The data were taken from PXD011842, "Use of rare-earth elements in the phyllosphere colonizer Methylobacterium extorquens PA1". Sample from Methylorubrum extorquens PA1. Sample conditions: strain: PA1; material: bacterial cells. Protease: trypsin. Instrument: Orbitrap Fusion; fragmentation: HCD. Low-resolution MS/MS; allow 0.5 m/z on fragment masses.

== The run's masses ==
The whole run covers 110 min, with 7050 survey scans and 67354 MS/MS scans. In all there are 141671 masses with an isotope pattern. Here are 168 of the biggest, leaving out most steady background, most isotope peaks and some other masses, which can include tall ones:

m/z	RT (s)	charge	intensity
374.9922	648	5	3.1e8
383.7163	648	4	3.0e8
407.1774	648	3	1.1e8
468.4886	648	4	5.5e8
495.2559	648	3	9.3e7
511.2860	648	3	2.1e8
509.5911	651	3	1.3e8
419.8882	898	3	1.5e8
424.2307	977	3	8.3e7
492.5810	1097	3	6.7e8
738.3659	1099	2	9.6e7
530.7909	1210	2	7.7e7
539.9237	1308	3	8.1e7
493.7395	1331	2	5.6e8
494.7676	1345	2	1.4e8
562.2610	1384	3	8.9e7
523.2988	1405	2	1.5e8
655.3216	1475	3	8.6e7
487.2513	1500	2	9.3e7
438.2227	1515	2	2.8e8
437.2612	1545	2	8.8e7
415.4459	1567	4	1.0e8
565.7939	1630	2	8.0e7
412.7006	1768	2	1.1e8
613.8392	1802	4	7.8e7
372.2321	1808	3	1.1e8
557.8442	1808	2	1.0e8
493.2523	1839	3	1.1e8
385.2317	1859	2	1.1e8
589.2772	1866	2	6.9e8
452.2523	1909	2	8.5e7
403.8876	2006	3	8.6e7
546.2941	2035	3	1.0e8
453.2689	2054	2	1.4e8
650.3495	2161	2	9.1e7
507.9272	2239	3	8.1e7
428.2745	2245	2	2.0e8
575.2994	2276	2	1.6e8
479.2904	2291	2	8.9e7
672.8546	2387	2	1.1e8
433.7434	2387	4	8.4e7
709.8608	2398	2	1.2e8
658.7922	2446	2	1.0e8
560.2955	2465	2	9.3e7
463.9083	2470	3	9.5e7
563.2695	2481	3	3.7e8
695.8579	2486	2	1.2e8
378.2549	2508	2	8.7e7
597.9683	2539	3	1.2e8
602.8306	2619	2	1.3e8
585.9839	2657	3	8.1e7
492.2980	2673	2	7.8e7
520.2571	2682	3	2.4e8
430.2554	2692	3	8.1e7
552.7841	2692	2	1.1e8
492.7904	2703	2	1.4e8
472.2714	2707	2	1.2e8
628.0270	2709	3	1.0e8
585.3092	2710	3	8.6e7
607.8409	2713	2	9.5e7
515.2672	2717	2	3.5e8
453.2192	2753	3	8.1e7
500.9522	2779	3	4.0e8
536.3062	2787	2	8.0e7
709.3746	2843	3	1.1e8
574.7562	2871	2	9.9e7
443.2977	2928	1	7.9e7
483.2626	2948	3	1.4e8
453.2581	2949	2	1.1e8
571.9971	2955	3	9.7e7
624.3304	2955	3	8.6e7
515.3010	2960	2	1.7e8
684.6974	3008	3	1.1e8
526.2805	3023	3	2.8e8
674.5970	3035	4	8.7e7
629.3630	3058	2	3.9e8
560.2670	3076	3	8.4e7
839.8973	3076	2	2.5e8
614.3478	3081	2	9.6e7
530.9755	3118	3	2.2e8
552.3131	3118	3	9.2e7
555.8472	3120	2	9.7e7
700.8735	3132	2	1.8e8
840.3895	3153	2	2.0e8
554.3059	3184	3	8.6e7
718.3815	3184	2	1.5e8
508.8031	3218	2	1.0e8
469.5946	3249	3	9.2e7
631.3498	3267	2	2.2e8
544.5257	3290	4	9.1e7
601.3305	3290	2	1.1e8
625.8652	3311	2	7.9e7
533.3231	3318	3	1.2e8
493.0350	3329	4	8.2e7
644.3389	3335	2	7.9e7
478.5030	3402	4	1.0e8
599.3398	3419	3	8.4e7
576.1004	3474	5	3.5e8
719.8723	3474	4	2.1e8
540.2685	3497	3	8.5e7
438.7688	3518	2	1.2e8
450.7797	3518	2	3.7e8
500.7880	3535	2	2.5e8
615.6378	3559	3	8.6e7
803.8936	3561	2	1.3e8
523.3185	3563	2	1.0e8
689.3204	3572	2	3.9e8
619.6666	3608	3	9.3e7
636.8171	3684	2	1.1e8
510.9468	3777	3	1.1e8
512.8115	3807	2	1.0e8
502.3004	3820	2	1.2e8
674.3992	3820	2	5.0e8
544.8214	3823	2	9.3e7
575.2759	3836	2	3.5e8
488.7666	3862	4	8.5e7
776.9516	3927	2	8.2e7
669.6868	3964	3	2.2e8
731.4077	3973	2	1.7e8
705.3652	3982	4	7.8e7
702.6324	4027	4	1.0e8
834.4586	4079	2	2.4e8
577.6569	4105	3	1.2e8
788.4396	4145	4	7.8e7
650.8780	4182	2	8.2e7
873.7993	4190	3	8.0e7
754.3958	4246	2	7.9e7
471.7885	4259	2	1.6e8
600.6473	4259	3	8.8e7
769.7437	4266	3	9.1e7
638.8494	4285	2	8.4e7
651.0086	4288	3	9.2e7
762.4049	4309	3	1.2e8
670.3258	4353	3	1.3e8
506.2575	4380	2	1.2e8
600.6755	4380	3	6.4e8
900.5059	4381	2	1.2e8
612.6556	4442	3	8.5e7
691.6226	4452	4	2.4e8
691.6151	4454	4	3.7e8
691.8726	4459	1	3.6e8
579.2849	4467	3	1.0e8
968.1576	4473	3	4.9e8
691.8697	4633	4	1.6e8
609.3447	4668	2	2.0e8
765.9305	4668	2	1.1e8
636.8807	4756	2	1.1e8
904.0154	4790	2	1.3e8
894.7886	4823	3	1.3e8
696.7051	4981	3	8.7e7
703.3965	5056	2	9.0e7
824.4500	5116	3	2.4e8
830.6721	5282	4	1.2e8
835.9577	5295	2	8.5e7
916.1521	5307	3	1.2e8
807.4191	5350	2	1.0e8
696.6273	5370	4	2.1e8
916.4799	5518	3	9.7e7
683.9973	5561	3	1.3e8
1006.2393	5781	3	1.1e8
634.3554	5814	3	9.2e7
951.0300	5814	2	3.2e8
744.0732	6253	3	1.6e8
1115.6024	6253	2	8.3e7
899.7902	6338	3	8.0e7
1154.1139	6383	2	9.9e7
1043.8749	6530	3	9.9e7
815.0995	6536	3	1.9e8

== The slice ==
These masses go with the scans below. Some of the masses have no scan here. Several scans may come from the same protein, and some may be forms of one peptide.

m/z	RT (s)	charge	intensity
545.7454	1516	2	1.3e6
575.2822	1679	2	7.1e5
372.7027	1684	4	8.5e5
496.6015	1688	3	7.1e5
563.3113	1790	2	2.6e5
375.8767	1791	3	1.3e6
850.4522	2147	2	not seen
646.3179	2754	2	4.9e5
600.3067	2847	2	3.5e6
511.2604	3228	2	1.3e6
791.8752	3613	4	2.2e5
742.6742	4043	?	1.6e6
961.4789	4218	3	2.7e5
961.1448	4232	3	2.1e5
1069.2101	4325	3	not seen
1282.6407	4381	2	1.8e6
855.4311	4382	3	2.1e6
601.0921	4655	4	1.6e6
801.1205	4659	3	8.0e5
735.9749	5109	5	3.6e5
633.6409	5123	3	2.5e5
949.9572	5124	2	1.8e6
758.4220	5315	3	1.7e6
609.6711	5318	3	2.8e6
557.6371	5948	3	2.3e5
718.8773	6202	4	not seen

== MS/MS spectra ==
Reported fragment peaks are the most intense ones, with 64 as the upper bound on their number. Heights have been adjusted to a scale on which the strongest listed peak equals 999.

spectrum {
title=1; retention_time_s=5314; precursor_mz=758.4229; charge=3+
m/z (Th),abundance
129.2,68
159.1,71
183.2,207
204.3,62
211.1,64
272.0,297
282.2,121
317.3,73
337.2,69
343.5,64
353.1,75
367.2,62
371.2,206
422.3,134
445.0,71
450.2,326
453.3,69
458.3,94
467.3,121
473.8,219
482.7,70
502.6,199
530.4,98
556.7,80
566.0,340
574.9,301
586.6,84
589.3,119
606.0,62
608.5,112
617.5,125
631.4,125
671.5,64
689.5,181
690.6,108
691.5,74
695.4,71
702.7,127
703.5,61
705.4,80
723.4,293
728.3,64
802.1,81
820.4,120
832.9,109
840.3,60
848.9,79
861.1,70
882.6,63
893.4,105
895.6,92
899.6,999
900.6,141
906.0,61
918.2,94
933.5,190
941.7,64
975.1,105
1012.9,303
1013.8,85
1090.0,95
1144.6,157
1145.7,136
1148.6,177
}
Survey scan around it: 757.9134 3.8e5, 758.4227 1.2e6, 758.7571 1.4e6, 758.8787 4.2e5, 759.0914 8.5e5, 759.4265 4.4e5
Proposed peptide: AGHAGTLDPLASGILPIALGEATK (99%)
Source protein: tRNA pseudouridine synthase B (truB, A0AAX3W976, Methylorubrum extorquens)
Marked peaks:
689.5	y7
899.6	y9
450.2	y9^2
337.2	b4
608.5	b7
723.4	b8
820.4	b9
933.5	b10
1148.6	b13
574.9	b13^2
631.4	b14^2
882.6	y9-NH3
705.4	b8-H2O
566.0	b13-H2O^2
695.4	a8
467.3	b10^2 or a6
900.6	y9 iso1

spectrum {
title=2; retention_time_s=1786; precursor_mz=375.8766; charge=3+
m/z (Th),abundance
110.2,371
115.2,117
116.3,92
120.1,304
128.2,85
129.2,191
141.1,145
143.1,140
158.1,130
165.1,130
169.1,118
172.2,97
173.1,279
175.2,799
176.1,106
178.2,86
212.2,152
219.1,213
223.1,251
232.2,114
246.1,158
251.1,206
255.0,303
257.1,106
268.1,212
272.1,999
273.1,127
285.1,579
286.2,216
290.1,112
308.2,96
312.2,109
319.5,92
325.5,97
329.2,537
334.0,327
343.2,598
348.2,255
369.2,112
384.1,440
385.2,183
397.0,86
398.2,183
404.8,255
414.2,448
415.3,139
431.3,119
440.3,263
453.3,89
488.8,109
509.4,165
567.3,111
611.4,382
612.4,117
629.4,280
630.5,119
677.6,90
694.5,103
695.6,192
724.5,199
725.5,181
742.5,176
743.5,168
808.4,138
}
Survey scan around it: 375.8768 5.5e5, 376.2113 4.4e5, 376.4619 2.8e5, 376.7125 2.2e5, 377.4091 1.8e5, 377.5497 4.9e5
Proposed peptide: VFHLGGTAAPR (99%)
Source protein: tRNA pseudouridine synthase B (truB, A0AAX3W976, Methylorubrum extorquens)
Marked peaks:
175.2	y1
272.1	y2
343.2	y3
172.2	y3^2
414.2	y4
629.4	y7
440.3	y9^2
384.1	b3
611.4	b6
219.1	a2
110.2	Imm-H
120.1	Imm-F
415.3	y4 iso1
612.4	b6 iso1
630.5	y7 iso1

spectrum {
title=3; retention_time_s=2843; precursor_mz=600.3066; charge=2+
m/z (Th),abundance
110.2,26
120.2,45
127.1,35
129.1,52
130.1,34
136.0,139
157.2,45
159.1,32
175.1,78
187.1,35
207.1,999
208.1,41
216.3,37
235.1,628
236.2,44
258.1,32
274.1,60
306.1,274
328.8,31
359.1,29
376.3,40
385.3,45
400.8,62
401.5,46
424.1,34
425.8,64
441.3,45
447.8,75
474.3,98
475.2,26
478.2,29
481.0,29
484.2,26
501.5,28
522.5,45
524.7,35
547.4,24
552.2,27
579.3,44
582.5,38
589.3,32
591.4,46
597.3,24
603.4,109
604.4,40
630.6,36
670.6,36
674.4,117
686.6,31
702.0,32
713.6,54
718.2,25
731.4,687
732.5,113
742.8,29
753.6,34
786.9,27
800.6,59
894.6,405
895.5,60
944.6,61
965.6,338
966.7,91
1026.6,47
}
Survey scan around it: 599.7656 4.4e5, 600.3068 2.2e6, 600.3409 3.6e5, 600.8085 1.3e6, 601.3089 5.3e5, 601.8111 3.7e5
Proposed peptide: SFAYGAETVVR (99%)
Source protein: Maltokinase (treS, A0A1S1P8L9, Methylorubrum extorquens)
Marked peaks:
175.1	y1
274.1	y2
474.3	y4
603.4	y5
674.4	y6
731.4	y7
894.6	y8
965.6	y9
235.1	b2
306.1	b3
597.3	b6
157.2	y1-H2O
579.3	b6-H2O
207.1	a2
441.3	a4
120.2	Imm-F
136.0	Imm-Y
475.2	y4 iso1
604.4	y5 iso1
732.5	y7 iso1
895.5	y8 iso1
966.7	y9 iso1

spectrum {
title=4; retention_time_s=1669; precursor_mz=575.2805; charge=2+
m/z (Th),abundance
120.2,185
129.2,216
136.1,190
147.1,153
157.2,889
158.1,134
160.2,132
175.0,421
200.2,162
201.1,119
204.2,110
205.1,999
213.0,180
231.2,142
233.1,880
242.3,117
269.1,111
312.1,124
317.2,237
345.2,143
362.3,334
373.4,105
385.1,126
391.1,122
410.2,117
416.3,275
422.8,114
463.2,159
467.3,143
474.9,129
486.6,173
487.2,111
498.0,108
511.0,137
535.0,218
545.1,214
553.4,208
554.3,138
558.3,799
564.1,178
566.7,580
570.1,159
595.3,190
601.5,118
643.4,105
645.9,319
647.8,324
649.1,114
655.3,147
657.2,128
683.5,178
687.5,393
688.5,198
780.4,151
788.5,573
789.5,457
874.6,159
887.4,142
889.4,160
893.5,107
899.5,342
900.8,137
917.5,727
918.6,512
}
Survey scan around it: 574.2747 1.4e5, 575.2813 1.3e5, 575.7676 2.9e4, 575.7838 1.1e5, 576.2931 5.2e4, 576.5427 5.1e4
Proposed peptide: TMETEAAVAAR (99%)
Source protein: Chromosome segregation ATPase (TK0001_4187, A0A2N9ATW5, Methylorubrum extorquens)
Marked peaks:
175.0	y1
317.2	y3
416.3	y4
487.2	y5
558.3	y6
687.5	y7
788.5	y8
917.5	y9
233.1	b2
362.3	b3
463.2	b4
157.2	y1-H2O
205.1	a2
566.7	parent-H2O^2
688.5	y7 iso1
918.6	y9 iso1

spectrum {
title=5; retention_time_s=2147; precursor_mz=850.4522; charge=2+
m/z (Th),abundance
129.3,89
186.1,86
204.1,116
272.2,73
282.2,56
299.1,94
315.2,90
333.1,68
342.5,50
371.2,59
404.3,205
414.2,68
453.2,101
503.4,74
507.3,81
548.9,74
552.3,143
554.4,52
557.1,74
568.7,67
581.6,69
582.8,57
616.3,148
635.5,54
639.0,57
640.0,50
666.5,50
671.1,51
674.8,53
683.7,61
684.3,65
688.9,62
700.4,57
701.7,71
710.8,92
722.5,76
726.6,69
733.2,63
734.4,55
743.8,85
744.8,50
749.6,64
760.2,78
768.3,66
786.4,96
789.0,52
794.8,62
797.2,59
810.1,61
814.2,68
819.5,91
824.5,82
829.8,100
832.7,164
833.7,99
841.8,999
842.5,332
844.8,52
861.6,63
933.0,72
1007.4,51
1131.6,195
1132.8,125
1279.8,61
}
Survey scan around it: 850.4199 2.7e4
Proposed peptide: QGIGNVTGNDKLVAEGK (99%)
Source protein: CsbD family protein (KEC54_01740, A0AAX3WIZ9, Methylorubrum extorquens)
Marked peaks:
204.1	y2
333.1	y3
404.3	y4
616.3	y6
1131.6	y11
786.4	y16^2
186.1	b2
299.1	b3
315.2	y3-H2O
282.2	b3-NH3
453.2	b5-NH3
552.3	b6-NH3
824.5	b9-NH3
841.8	parent-H2O^2
1132.8	y11 iso1

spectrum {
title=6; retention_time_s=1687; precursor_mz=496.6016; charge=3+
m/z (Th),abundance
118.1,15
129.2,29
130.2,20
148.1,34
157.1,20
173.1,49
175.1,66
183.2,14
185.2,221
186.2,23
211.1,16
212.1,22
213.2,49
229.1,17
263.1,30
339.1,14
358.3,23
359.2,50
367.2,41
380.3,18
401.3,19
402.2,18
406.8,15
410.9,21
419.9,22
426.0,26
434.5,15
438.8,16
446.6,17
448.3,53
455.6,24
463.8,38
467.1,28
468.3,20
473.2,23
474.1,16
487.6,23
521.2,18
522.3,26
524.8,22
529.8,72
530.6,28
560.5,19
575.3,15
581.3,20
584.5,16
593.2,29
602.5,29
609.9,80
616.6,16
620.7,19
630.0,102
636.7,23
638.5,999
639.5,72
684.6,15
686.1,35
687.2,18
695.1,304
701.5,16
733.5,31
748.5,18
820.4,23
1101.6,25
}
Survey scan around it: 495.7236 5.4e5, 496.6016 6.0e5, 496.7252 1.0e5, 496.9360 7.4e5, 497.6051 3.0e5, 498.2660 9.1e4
Proposed peptide: VLGC[Carbamidomethyl]YGHVSALRR (99%)
Source protein: tRNA pseudouridine synthase B (truB, A0AAX3W976, Methylorubrum extorquens)
Marked peaks:
175.1	y1
602.5	y5
419.9	y7^2
448.3	y8^2
529.8	y9^2
609.9	y10^2
638.5	y11^2
695.1	y12^2
213.2	b2
593.2	b5
185.2	a2

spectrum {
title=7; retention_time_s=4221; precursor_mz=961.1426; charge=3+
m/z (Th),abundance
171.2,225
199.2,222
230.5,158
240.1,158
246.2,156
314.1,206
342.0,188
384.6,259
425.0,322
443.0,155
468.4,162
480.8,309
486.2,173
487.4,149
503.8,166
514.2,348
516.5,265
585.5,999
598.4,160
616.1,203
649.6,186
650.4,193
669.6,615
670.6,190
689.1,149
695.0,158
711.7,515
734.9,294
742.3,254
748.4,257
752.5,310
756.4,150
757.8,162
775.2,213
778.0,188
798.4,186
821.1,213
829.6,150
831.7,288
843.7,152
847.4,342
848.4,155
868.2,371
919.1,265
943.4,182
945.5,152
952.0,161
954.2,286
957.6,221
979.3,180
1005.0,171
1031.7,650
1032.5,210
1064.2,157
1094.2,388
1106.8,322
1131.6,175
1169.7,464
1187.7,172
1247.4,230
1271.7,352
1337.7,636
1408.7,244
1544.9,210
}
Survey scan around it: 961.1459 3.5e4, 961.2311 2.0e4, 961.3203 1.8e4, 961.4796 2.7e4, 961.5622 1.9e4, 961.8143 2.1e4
Proposed peptide: RDFETVVLAPESEAPAPEDAFNAHLR (90%)
Source protein: Maltokinase (treS, A0A1S1P8L9, Methylorubrum extorquens)
Marked peaks:
943.4	y8
1169.7	y10
1337.7	y12
669.6	y12^2
1408.7	y13
748.4	b6
847.4	b7
480.8	b8^2
1031.7	b9
516.5	b9^2
1544.9	b14
829.6	b7-H2O
585.5	y16^3 or y10^2
848.4	b7 iso1
1032.5	b9 iso1

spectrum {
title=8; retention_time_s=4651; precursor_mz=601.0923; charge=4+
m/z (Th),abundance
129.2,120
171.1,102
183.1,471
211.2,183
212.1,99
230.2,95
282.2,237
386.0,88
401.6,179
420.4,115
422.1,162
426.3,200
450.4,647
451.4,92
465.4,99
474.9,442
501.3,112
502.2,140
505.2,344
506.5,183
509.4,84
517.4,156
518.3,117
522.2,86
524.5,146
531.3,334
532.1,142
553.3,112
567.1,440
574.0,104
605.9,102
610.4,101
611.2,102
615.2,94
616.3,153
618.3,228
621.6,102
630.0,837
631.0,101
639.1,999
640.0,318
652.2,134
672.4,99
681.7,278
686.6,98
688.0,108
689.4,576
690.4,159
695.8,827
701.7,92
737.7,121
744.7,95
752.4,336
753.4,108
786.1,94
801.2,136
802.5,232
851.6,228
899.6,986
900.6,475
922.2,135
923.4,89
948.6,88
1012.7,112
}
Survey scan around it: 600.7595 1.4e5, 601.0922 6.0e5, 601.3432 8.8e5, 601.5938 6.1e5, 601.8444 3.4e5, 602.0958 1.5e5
Compared with scan 1, the neutral mass is about 128.09 Da heavier. Shared peaks include scan 1's y7, y9 and y9^2. Moved by the same mass, divided by the ion's charge: that scan's b4 to 465.4 (b5 here), b13^2 to 639.1 (b14^2 here).
Proposed peptide: KAGHAGTLDPLASGILPIALGEATK (99%)
Source protein: tRNA pseudouridine synthase B (truB, A0AAX3W976, Methylorubrum extorquens)
Marked peaks:
505.2	y5
618.3	y6
689.4	y7
802.5	y8
899.6	y9
450.4	y9^2
1012.7	y10
465.4	b5
522.2	b6
474.9	b10^2
531.3	b11^2
567.1	b12^2
610.4	b13^2
639.1	b14^2
230.2	y2-H2O
183.1	b2-NH3
630.0	b14-H2O^2
686.6	b15-H2O^2
129.2	b3^2 or y1-H2O
426.3	b9^2 or b14^3
752.4	b16^2 or b24^3
690.4	y7 iso1
900.6	y9 iso1

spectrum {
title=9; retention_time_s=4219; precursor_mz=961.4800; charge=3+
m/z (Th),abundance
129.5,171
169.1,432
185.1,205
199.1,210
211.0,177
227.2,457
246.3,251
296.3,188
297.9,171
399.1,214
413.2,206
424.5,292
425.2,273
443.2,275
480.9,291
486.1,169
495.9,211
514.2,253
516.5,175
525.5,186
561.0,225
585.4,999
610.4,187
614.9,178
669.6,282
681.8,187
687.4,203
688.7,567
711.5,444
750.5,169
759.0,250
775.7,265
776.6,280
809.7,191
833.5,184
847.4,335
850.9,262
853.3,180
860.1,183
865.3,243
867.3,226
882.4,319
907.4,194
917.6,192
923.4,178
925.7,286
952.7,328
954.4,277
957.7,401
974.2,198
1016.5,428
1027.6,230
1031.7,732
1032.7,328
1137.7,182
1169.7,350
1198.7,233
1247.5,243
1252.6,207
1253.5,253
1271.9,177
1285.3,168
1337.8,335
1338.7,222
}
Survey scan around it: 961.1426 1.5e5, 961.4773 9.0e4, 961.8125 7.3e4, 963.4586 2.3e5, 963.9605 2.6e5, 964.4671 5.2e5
Proposed peptide: RDFETVVLAPESEAPAPEDAFNAHLR at M+1 (60%)
Source protein: Maltokinase (treS, A0A1S1P8L9, Methylorubrum extorquens), if the peptide is right
Marked peaks:
425.2	y3
610.4	y5
1169.7	y10
1337.8	y12
669.6	y12^2
847.4	b7
424.5	b7^2
480.9	b8^2
1031.7	b9
516.5	b9^2
1027.6	b19^2
952.7	y18-H2O^2
585.4	y16^3 or y10^2
1032.7	b9 iso1
1338.7	y12 iso1

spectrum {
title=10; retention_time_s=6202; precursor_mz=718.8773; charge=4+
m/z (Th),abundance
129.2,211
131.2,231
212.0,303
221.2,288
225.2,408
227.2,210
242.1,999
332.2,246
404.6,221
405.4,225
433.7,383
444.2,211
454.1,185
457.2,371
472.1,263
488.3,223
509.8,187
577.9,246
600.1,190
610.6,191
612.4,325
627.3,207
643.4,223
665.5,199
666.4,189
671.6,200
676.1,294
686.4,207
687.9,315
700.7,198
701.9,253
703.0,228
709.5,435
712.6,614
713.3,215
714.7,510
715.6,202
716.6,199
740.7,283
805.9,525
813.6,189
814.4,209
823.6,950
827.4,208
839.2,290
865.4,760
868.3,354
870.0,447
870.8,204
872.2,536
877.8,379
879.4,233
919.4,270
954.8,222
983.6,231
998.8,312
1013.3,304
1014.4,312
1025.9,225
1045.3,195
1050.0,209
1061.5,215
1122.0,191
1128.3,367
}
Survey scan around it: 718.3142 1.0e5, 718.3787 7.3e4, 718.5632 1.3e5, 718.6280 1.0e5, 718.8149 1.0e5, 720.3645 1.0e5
Proposed peptide: LQYPDMQSAVEADLKQLQVAFALHR at M+1 (99%)
Source protein: ABC1 atypical kinase-like domain-containing protein (TK0001_3036, A0A2N9AQN0, Methylorubrum extorquens)
Marked peaks:
643.4	y5
813.6	y7
712.6	y12^2
805.9	y14^2
870.0	y15^2
919.4	y16^2
998.8	y18^2
1128.3	y20^2
877.8	y23^3
242.1	b2
405.4	b3

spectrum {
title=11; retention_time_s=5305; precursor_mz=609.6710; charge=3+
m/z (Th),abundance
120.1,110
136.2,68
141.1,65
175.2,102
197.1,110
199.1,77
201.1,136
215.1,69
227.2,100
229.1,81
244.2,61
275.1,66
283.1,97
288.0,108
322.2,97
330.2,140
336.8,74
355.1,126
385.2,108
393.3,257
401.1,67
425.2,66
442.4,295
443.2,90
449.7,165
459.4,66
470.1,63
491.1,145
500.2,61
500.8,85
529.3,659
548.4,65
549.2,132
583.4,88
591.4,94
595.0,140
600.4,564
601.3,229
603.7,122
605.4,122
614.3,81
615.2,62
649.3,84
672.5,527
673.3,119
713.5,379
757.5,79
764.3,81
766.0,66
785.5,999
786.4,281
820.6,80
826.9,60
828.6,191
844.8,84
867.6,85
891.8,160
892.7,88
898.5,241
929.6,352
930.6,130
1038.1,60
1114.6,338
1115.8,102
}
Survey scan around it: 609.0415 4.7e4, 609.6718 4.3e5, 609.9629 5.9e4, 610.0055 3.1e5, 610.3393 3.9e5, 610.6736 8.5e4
Proposed peptide: RSEVEALITDLASGPLR (99%)
Source protein: Maltokinase (treS, A0A1S1P8L9, Methylorubrum extorquens)
Marked peaks:
175.2	y1
385.2	y3
442.4	y4
529.3	y5
600.4	y6
713.5	y7
828.6	y8
929.6	y9
244.2	b2
672.5	b6
336.8	b6^2
785.5	b7
393.3	b7^2
898.5	b8
449.7	b8^2
1114.6	b10
227.2	b2-NH3
757.5	a7
583.4	y6-NH3 or b5-H2O
614.3	b11^2 or y12^2
603.7	parent-H2O^3
673.3	b6 iso1
786.4	b7 iso1
930.6	y9 iso1

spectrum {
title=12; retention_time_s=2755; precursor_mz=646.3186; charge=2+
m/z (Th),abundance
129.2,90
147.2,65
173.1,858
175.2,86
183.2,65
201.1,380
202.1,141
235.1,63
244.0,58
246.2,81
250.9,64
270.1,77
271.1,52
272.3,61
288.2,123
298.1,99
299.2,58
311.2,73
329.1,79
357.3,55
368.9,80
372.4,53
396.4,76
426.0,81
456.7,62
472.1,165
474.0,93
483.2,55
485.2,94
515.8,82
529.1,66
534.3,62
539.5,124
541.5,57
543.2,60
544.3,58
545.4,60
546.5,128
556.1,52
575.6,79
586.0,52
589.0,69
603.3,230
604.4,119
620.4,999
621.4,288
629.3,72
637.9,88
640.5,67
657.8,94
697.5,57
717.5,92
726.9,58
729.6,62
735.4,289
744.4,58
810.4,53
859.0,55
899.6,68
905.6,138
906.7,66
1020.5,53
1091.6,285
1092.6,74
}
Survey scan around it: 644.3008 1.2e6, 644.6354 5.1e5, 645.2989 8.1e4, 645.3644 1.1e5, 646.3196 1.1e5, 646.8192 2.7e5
Proposed peptide: TVADGIDPGAYGR (85%)
Source protein: ABC1 atypical kinase-like domain-containing protein (TK0001_3036, A0A2N9AQN0, Methylorubrum extorquens)
Marked peaks:
175.2	y1
620.4	y6
735.4	y7
905.6	y9
1020.5	y10
1091.6	y11
546.5	y11^2
201.1	b2
272.3	b3
603.3	y6-NH3
183.2	b2-H2O
173.1	a2
604.4	y6-NH3 iso1
621.4	y6 iso1
906.7	y9 iso1
1092.6	y11 iso1

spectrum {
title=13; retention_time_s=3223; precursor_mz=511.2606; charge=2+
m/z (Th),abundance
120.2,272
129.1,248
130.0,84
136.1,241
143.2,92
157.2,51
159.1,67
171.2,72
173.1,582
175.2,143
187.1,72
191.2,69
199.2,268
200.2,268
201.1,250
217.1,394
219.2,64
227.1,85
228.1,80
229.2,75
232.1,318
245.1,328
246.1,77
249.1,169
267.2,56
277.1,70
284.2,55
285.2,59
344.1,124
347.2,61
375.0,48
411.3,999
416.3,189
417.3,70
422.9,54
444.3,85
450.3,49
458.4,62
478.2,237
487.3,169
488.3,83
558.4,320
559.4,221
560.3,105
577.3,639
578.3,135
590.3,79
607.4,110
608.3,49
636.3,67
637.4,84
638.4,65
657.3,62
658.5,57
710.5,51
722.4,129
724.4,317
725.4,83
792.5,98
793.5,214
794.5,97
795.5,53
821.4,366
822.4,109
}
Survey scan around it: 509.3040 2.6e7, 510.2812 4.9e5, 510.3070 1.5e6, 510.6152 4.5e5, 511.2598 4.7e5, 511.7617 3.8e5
Proposed peptide: TVPFVMDGR (99%)
Source protein: tRNA pseudouridine synthase B (truB, A0AAX3W976, Methylorubrum extorquens)
Marked peaks:
175.2	y1
232.1	y2
347.2	y3
478.2	y4
577.3	y5
724.4	y6
821.4	y7
411.3	y7^2
157.2	y1-H2O
657.3	b6-H2O
173.1	a2
120.2	Imm-F
578.3	y5 iso1
725.4	y6 iso1
822.4	y7 iso1

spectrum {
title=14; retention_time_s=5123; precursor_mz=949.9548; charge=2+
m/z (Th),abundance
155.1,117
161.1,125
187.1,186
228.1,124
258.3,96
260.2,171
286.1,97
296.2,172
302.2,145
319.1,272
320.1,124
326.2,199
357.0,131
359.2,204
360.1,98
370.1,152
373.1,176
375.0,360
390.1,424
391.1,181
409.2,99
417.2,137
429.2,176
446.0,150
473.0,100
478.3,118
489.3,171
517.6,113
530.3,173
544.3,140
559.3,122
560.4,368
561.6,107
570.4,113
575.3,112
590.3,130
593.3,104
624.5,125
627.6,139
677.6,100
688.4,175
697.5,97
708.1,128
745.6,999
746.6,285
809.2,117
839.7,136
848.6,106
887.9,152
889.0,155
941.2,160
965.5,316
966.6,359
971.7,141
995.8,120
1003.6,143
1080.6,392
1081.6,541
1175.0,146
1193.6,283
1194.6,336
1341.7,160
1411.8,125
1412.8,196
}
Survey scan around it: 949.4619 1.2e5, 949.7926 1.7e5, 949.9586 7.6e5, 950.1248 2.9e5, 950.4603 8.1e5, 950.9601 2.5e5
Proposed peptide: GMIDAAFLDGYGQAVAGSR (99%)
Source protein: Maltokinase (treS, A0A1S1P8L9, Methylorubrum extorquens)
Marked peaks:
319.1	y3
390.1	y4
489.3	y5
560.4	y6
688.4	y7
745.6	y8
965.5	y10
1080.6	y11
1193.6	y12
1411.8	y14
302.2	b3
417.2	b4
559.3	b6
161.1	a2
941.2	parent-H2O^2
746.6	y8 iso1

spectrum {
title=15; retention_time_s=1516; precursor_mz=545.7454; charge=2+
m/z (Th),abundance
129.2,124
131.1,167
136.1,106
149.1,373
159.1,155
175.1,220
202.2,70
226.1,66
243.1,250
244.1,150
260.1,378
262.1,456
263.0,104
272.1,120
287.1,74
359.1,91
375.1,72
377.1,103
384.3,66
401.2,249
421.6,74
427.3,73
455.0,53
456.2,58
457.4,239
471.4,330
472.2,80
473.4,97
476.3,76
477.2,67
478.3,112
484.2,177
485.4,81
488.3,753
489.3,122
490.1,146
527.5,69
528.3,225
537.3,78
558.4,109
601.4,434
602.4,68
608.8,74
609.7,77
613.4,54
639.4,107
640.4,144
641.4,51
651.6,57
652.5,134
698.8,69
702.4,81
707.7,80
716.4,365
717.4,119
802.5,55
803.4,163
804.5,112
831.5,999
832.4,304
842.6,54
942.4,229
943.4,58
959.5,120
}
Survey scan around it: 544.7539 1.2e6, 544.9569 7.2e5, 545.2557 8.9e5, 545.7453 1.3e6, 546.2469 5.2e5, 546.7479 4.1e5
Proposed peptide: MQDDISPER (99%)
Source protein: tRNA pseudouridine synthase B (truB, A0AAX3W976, Methylorubrum extorquens)
Marked peaks:
175.1	y1
401.2	y3
488.3	y4
601.4	y5
716.4	y6
831.5	y7
959.5	y8
260.1	b2
375.1	b3
490.1	b4
287.1	y2-NH3
384.3	y3-NH3
942.4	y8-NH3
471.4	y8-H2O^2
243.1	b2-NH3
489.3	y4 iso1
602.4	y5 iso1
717.4	y6 iso1
832.4	y7 iso1
943.4	y8-NH3 iso1

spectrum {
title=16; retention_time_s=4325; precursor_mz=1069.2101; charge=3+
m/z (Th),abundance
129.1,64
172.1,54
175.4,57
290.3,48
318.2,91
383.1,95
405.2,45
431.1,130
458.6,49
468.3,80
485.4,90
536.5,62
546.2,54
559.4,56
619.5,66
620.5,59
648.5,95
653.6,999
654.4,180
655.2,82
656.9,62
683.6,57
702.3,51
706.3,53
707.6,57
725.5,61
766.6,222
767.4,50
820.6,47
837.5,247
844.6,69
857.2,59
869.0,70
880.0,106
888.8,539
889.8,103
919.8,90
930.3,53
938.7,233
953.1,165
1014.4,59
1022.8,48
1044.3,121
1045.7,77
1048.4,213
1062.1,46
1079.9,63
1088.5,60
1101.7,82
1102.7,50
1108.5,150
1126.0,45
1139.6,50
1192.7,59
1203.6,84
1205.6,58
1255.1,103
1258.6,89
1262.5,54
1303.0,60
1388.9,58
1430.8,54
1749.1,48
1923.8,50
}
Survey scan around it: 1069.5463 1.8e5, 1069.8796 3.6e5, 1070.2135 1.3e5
Proposed peptide: EAAELKTFGTPGVEPGYAGAGTYTALPAPAAAR (90%)
Source protein: LapA family protein (KEC54_00695, A0AAX3WHT6, Methylorubrum extorquens)
Marked peaks:
175.4	y1
485.4	y5
653.6	y7
766.6	y8
837.5	y9
1101.7	y11
888.8	y19^2
953.1	y20^2
1079.9	y23^2
1048.4	b10
1430.8	b14
468.3	y5-NH3
820.6	y9-NH3
383.1	b4-H2O
725.5	b7-H2O
1044.3	b22-H2O^2
938.7	y10 or b19^2
654.4	y7 iso1
767.4	y8 iso1
1102.7	y11 iso1

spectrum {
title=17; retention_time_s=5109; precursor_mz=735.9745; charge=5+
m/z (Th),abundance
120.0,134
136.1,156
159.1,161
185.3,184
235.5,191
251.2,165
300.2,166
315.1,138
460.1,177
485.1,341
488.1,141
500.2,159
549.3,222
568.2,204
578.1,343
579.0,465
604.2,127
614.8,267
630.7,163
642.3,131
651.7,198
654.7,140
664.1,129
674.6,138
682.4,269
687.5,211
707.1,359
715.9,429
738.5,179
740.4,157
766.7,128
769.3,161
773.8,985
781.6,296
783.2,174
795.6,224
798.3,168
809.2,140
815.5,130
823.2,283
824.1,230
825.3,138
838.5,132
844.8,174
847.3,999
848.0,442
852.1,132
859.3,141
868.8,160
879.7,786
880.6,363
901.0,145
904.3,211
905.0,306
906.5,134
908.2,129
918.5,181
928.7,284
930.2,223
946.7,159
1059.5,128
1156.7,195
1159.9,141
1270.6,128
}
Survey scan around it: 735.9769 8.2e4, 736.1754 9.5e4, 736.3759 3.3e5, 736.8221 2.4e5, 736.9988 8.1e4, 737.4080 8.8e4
Proposed peptide: IHGDYHLGQVLASEGDLIIVDFEGEPSRPVEQR (90%)
Source protein: Maltokinase (treS, A0A1S1P8L9, Methylorubrum extorquens)
Marked peaks:
485.1	y8^2
549.3	y9^2
578.1	y10^2
642.3	y11^2
715.9	y12^2
773.8	y13^2
879.7	y15^2
928.7	y25^3
251.2	b2
847.3	b16^2
568.2	b5-H2O
120.0	Imm-F
136.1	Imm-Y

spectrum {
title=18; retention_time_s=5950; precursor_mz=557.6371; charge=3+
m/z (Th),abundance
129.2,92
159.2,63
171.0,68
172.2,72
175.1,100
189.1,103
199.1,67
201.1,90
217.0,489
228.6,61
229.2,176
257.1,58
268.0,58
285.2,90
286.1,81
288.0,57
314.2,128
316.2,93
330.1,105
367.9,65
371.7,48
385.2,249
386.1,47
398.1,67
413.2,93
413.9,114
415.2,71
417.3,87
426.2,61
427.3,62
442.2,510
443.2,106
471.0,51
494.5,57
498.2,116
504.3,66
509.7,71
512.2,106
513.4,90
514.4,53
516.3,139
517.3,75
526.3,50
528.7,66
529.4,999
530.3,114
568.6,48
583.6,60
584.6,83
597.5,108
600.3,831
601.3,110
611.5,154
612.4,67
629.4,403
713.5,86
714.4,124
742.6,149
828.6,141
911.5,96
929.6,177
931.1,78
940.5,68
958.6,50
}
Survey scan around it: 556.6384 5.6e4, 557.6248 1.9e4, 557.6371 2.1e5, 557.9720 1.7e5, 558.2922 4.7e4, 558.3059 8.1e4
Against scan 11, this peptide measures about 156.10 Da lighter. Recurring here: scan 11's y1, y3, y4, y5, y6, y7, y8 and y9. Shifted by that mass: scan 11's b6 to 516.3 (b5 here), b7 to 629.4 (b6 here), b8 to 742.6 (b7 here), b10 to 958.6 (b9 here).
Proposed peptide: SEVEALITDLASGPLR (99%)
Source protein: Maltokinase (treS, A0A1S1P8L9, Methylorubrum extorquens)
Marked peaks:
175.1	y1
385.2	y3
442.2	y4
529.4	y5
600.3	y6
713.5	y7
828.6	y8
929.6	y9
217.0	b2
316.2	b3
516.3	b5
629.4	b6
742.6	b7
958.6	b9
199.1	b2-H2O
427.3	b4-H2O
611.5	b6-H2O
940.5	b9-H2O
189.1	a2
417.3	a4
714.4	a7
386.1	y3 iso1
443.2	y4 iso1
530.3	y5 iso1
601.3	y6 iso1
612.4	b6-H2O iso1

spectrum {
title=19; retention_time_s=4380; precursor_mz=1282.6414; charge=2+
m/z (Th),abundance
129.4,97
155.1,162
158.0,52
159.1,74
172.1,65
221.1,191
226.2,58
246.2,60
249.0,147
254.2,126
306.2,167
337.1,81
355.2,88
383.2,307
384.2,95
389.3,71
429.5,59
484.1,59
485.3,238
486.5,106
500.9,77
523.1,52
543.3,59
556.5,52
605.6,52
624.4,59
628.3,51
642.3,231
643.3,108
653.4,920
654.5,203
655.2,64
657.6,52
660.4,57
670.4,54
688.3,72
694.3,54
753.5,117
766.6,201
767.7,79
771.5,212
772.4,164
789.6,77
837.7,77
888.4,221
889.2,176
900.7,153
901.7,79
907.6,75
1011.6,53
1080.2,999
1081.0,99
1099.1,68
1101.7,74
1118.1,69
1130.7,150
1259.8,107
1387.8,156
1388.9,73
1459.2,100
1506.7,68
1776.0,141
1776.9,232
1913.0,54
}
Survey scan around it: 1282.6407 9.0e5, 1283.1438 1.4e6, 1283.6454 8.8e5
Compared with scan 16, this peptide measures about 641.34 Da lighter. The peaks in common include scan 16's y5, y7, y8, y9, y11 and y19^2. Moved by the same mass: scan 16's b14 to 789.6 (b8 here).
Proposed peptide: TFGTPGVEPGYAGAGTYTALPAPAAAR (99%)
Source protein: LapA family protein (KEC54_00695, A0AAX3WHT6, Methylorubrum extorquens)
Marked peaks:
246.2	y2
485.3	y5
556.5	y6
653.4	y7
766.6	y8
837.7	y9
1101.7	y11
1259.8	y13
1387.8	y15
694.3	y15^2
1776.0	y19
888.4	y19^2
249.0	b2
306.2	b3
660.4	b7
789.6	b8
158.0	y1-NH3
389.3	b4-H2O
543.3	b6-H2O
642.3	b7-H2O
771.5	b8-H2O
221.1	a2
643.3	b7-H2O iso1
654.5	y7 iso1
767.7	y8 iso1
1388.9	y15 iso1

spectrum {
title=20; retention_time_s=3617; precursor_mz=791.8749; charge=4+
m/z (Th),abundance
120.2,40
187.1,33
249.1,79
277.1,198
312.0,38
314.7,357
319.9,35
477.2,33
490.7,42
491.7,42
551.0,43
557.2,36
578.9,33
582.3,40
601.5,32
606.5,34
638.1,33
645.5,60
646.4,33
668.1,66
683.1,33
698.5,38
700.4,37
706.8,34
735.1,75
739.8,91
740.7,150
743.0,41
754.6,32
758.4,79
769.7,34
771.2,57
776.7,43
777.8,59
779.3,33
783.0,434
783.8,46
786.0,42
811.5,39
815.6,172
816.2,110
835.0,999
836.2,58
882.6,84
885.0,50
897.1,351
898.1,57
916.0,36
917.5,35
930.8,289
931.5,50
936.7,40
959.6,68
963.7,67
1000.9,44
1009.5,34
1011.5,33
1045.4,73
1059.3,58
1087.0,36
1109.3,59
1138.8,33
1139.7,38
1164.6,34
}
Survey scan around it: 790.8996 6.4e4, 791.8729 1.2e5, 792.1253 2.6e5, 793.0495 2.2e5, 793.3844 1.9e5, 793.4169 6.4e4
Proposed peptide: FEVTWGVETDTDDAEGRPVETSDVRPTR (99%)
Source protein: tRNA pseudouridine synthase B (truB, A0AAX3W976, Methylorubrum extorquens)
Marked peaks:
314.7	y5^2
739.8	y20^3
783.0	y21^3
835.0	y23^3
897.1	y24^3
930.8	y25^3
277.1	b2
477.2	b4
1164.6	b10
249.1	a2

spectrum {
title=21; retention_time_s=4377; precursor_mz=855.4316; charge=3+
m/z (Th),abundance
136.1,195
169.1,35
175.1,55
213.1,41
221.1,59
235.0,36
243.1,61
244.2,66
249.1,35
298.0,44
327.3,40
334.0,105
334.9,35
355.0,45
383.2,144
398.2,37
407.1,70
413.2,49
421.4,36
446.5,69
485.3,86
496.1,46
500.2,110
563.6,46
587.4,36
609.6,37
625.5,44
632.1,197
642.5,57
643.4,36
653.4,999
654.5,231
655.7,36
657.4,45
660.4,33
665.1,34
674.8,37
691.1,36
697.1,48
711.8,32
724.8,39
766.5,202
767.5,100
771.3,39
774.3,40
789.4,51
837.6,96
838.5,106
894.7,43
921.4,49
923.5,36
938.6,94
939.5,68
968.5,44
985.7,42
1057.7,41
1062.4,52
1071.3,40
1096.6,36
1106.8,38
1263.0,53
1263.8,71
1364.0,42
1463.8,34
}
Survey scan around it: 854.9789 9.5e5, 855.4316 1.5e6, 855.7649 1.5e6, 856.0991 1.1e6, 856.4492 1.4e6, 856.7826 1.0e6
The same neutral mass as scan 19, at another charge and at about the same time. Shared peaks include that scan's b2, b7, b8, y5, y7, y8 and y9.
Proposed peptide: TFGTPGVEPGYAGAGTYTALPAPAAAR (90%)
Source protein: LapA family protein (KEC54_00695, A0AAX3WHT6, Methylorubrum extorquens)
Marked peaks:
175.1	y1
485.3	y5
653.4	y7
327.3	y7^2
766.5	y8
837.6	y9
938.6	y10
249.1	b2
407.1	b4
660.4	b7
789.4	b8
1463.8	b16
221.1	a2
136.1	Imm-Y
654.5	y7 iso1
767.5	y8 iso1
939.5	y10 iso1

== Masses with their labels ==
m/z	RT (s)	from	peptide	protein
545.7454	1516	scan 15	MQDDISPER	truB
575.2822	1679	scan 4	TMETEAAVAAR	Chromosome segregation ATPase (A0A2N9ATW5)
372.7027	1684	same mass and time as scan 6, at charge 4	VLGC[Carbamidomethyl]YGHVSALRR	truB
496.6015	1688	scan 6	VLGC[Carbamidomethyl]YGHVSALRR	truB
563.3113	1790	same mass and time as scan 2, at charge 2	VFHLGGTAAPR	truB
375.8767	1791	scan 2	VFHLGGTAAPR	truB
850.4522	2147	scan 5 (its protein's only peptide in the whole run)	QGIGNVTGNDKLVAEGK	CsbD family protein (A0AAX3WIZ9) (rests on one peptide)
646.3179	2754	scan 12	TVADGIDPGAYGR	ABC1 atypical kinase-like domain-containing protein (A0A2N9AQN0)
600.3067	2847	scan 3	SFAYGAETVVR	treS
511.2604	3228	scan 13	TVPFVMDGR	truB
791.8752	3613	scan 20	FEVTWGVETDTDDAEGRPVETSDVRPTR	truB
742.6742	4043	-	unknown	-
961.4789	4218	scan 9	RDFETVVLAPESEAPAPEDAFNAHLR at M+1 (uncertain)	treS, if the peptide is right
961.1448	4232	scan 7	RDFETVVLAPESEAPAPEDAFNAHLR	treS
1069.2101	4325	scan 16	EAAELKTFGTPGVEPGYAGAGTYTALPAPAAAR	LapA family protein (A0AAX3WHT6)
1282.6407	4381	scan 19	TFGTPGVEPGYAGAGTYTALPAPAAAR	LapA family protein (A0AAX3WHT6)
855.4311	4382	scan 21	TFGTPGVEPGYAGAGTYTALPAPAAAR	LapA family protein (A0AAX3WHT6)
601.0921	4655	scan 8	KAGHAGTLDPLASGILPIALGEATK	truB
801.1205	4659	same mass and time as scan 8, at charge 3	KAGHAGTLDPLASGILPIALGEATK	truB
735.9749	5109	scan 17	IHGDYHLGQVLASEGDLIIVDFEGEPSRPVEQR	treS
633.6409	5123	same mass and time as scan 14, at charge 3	GMIDAAFLDGYGQAVAGSR	treS
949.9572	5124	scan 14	GMIDAAFLDGYGQAVAGSR	treS
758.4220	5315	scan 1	AGHAGTLDPLASGILPIALGEATK	truB
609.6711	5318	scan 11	RSEVEALITDLASGPLR	treS
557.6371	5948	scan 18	SEVEALITDLASGPLR	treS
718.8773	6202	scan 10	LQYPDMQSAVEADLKQLQVAFALHR at M+1	ABC1 atypical kinase-like domain-containing protein (A0A2N9AQN0)

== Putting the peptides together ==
- Scans 1, 2, 6, 8, 13, 15 and 20: 7 peptides of tRNA pseudouridine synthase B (truB, A0AAX3W976, Methylorubrum extorquens). These scans cover residues 1-9, 77-110, 115-142, 227-239 and 330-340 of its 341 residues.
- Scans 3, 7, 11, 14, 17 and 18: 6 peptides of Maltokinase (treS, A0A1S1P8L9, Methylorubrum extorquens). These scans cover residues 813-838, 910-926, 933-965, 981-991 and 1013-1031 of its 1088 residues. Scan 9 may belong here too.
- Scans 10 and 12: 2 peptides of ABC1 atypical kinase-like domain-containing protein (TK0001_3036, A0A2N9AQN0, Methylorubrum extorquens). These scans cover residues 147-171 and 366-378 of its 456 residues.
- Scans 16, 19 and 21: 2 peptides of LapA family protein (KEC54_00695, A0AAX3WHT6, Methylorubrum extorquens). These scans cover residues 90-122 of its 122 residues.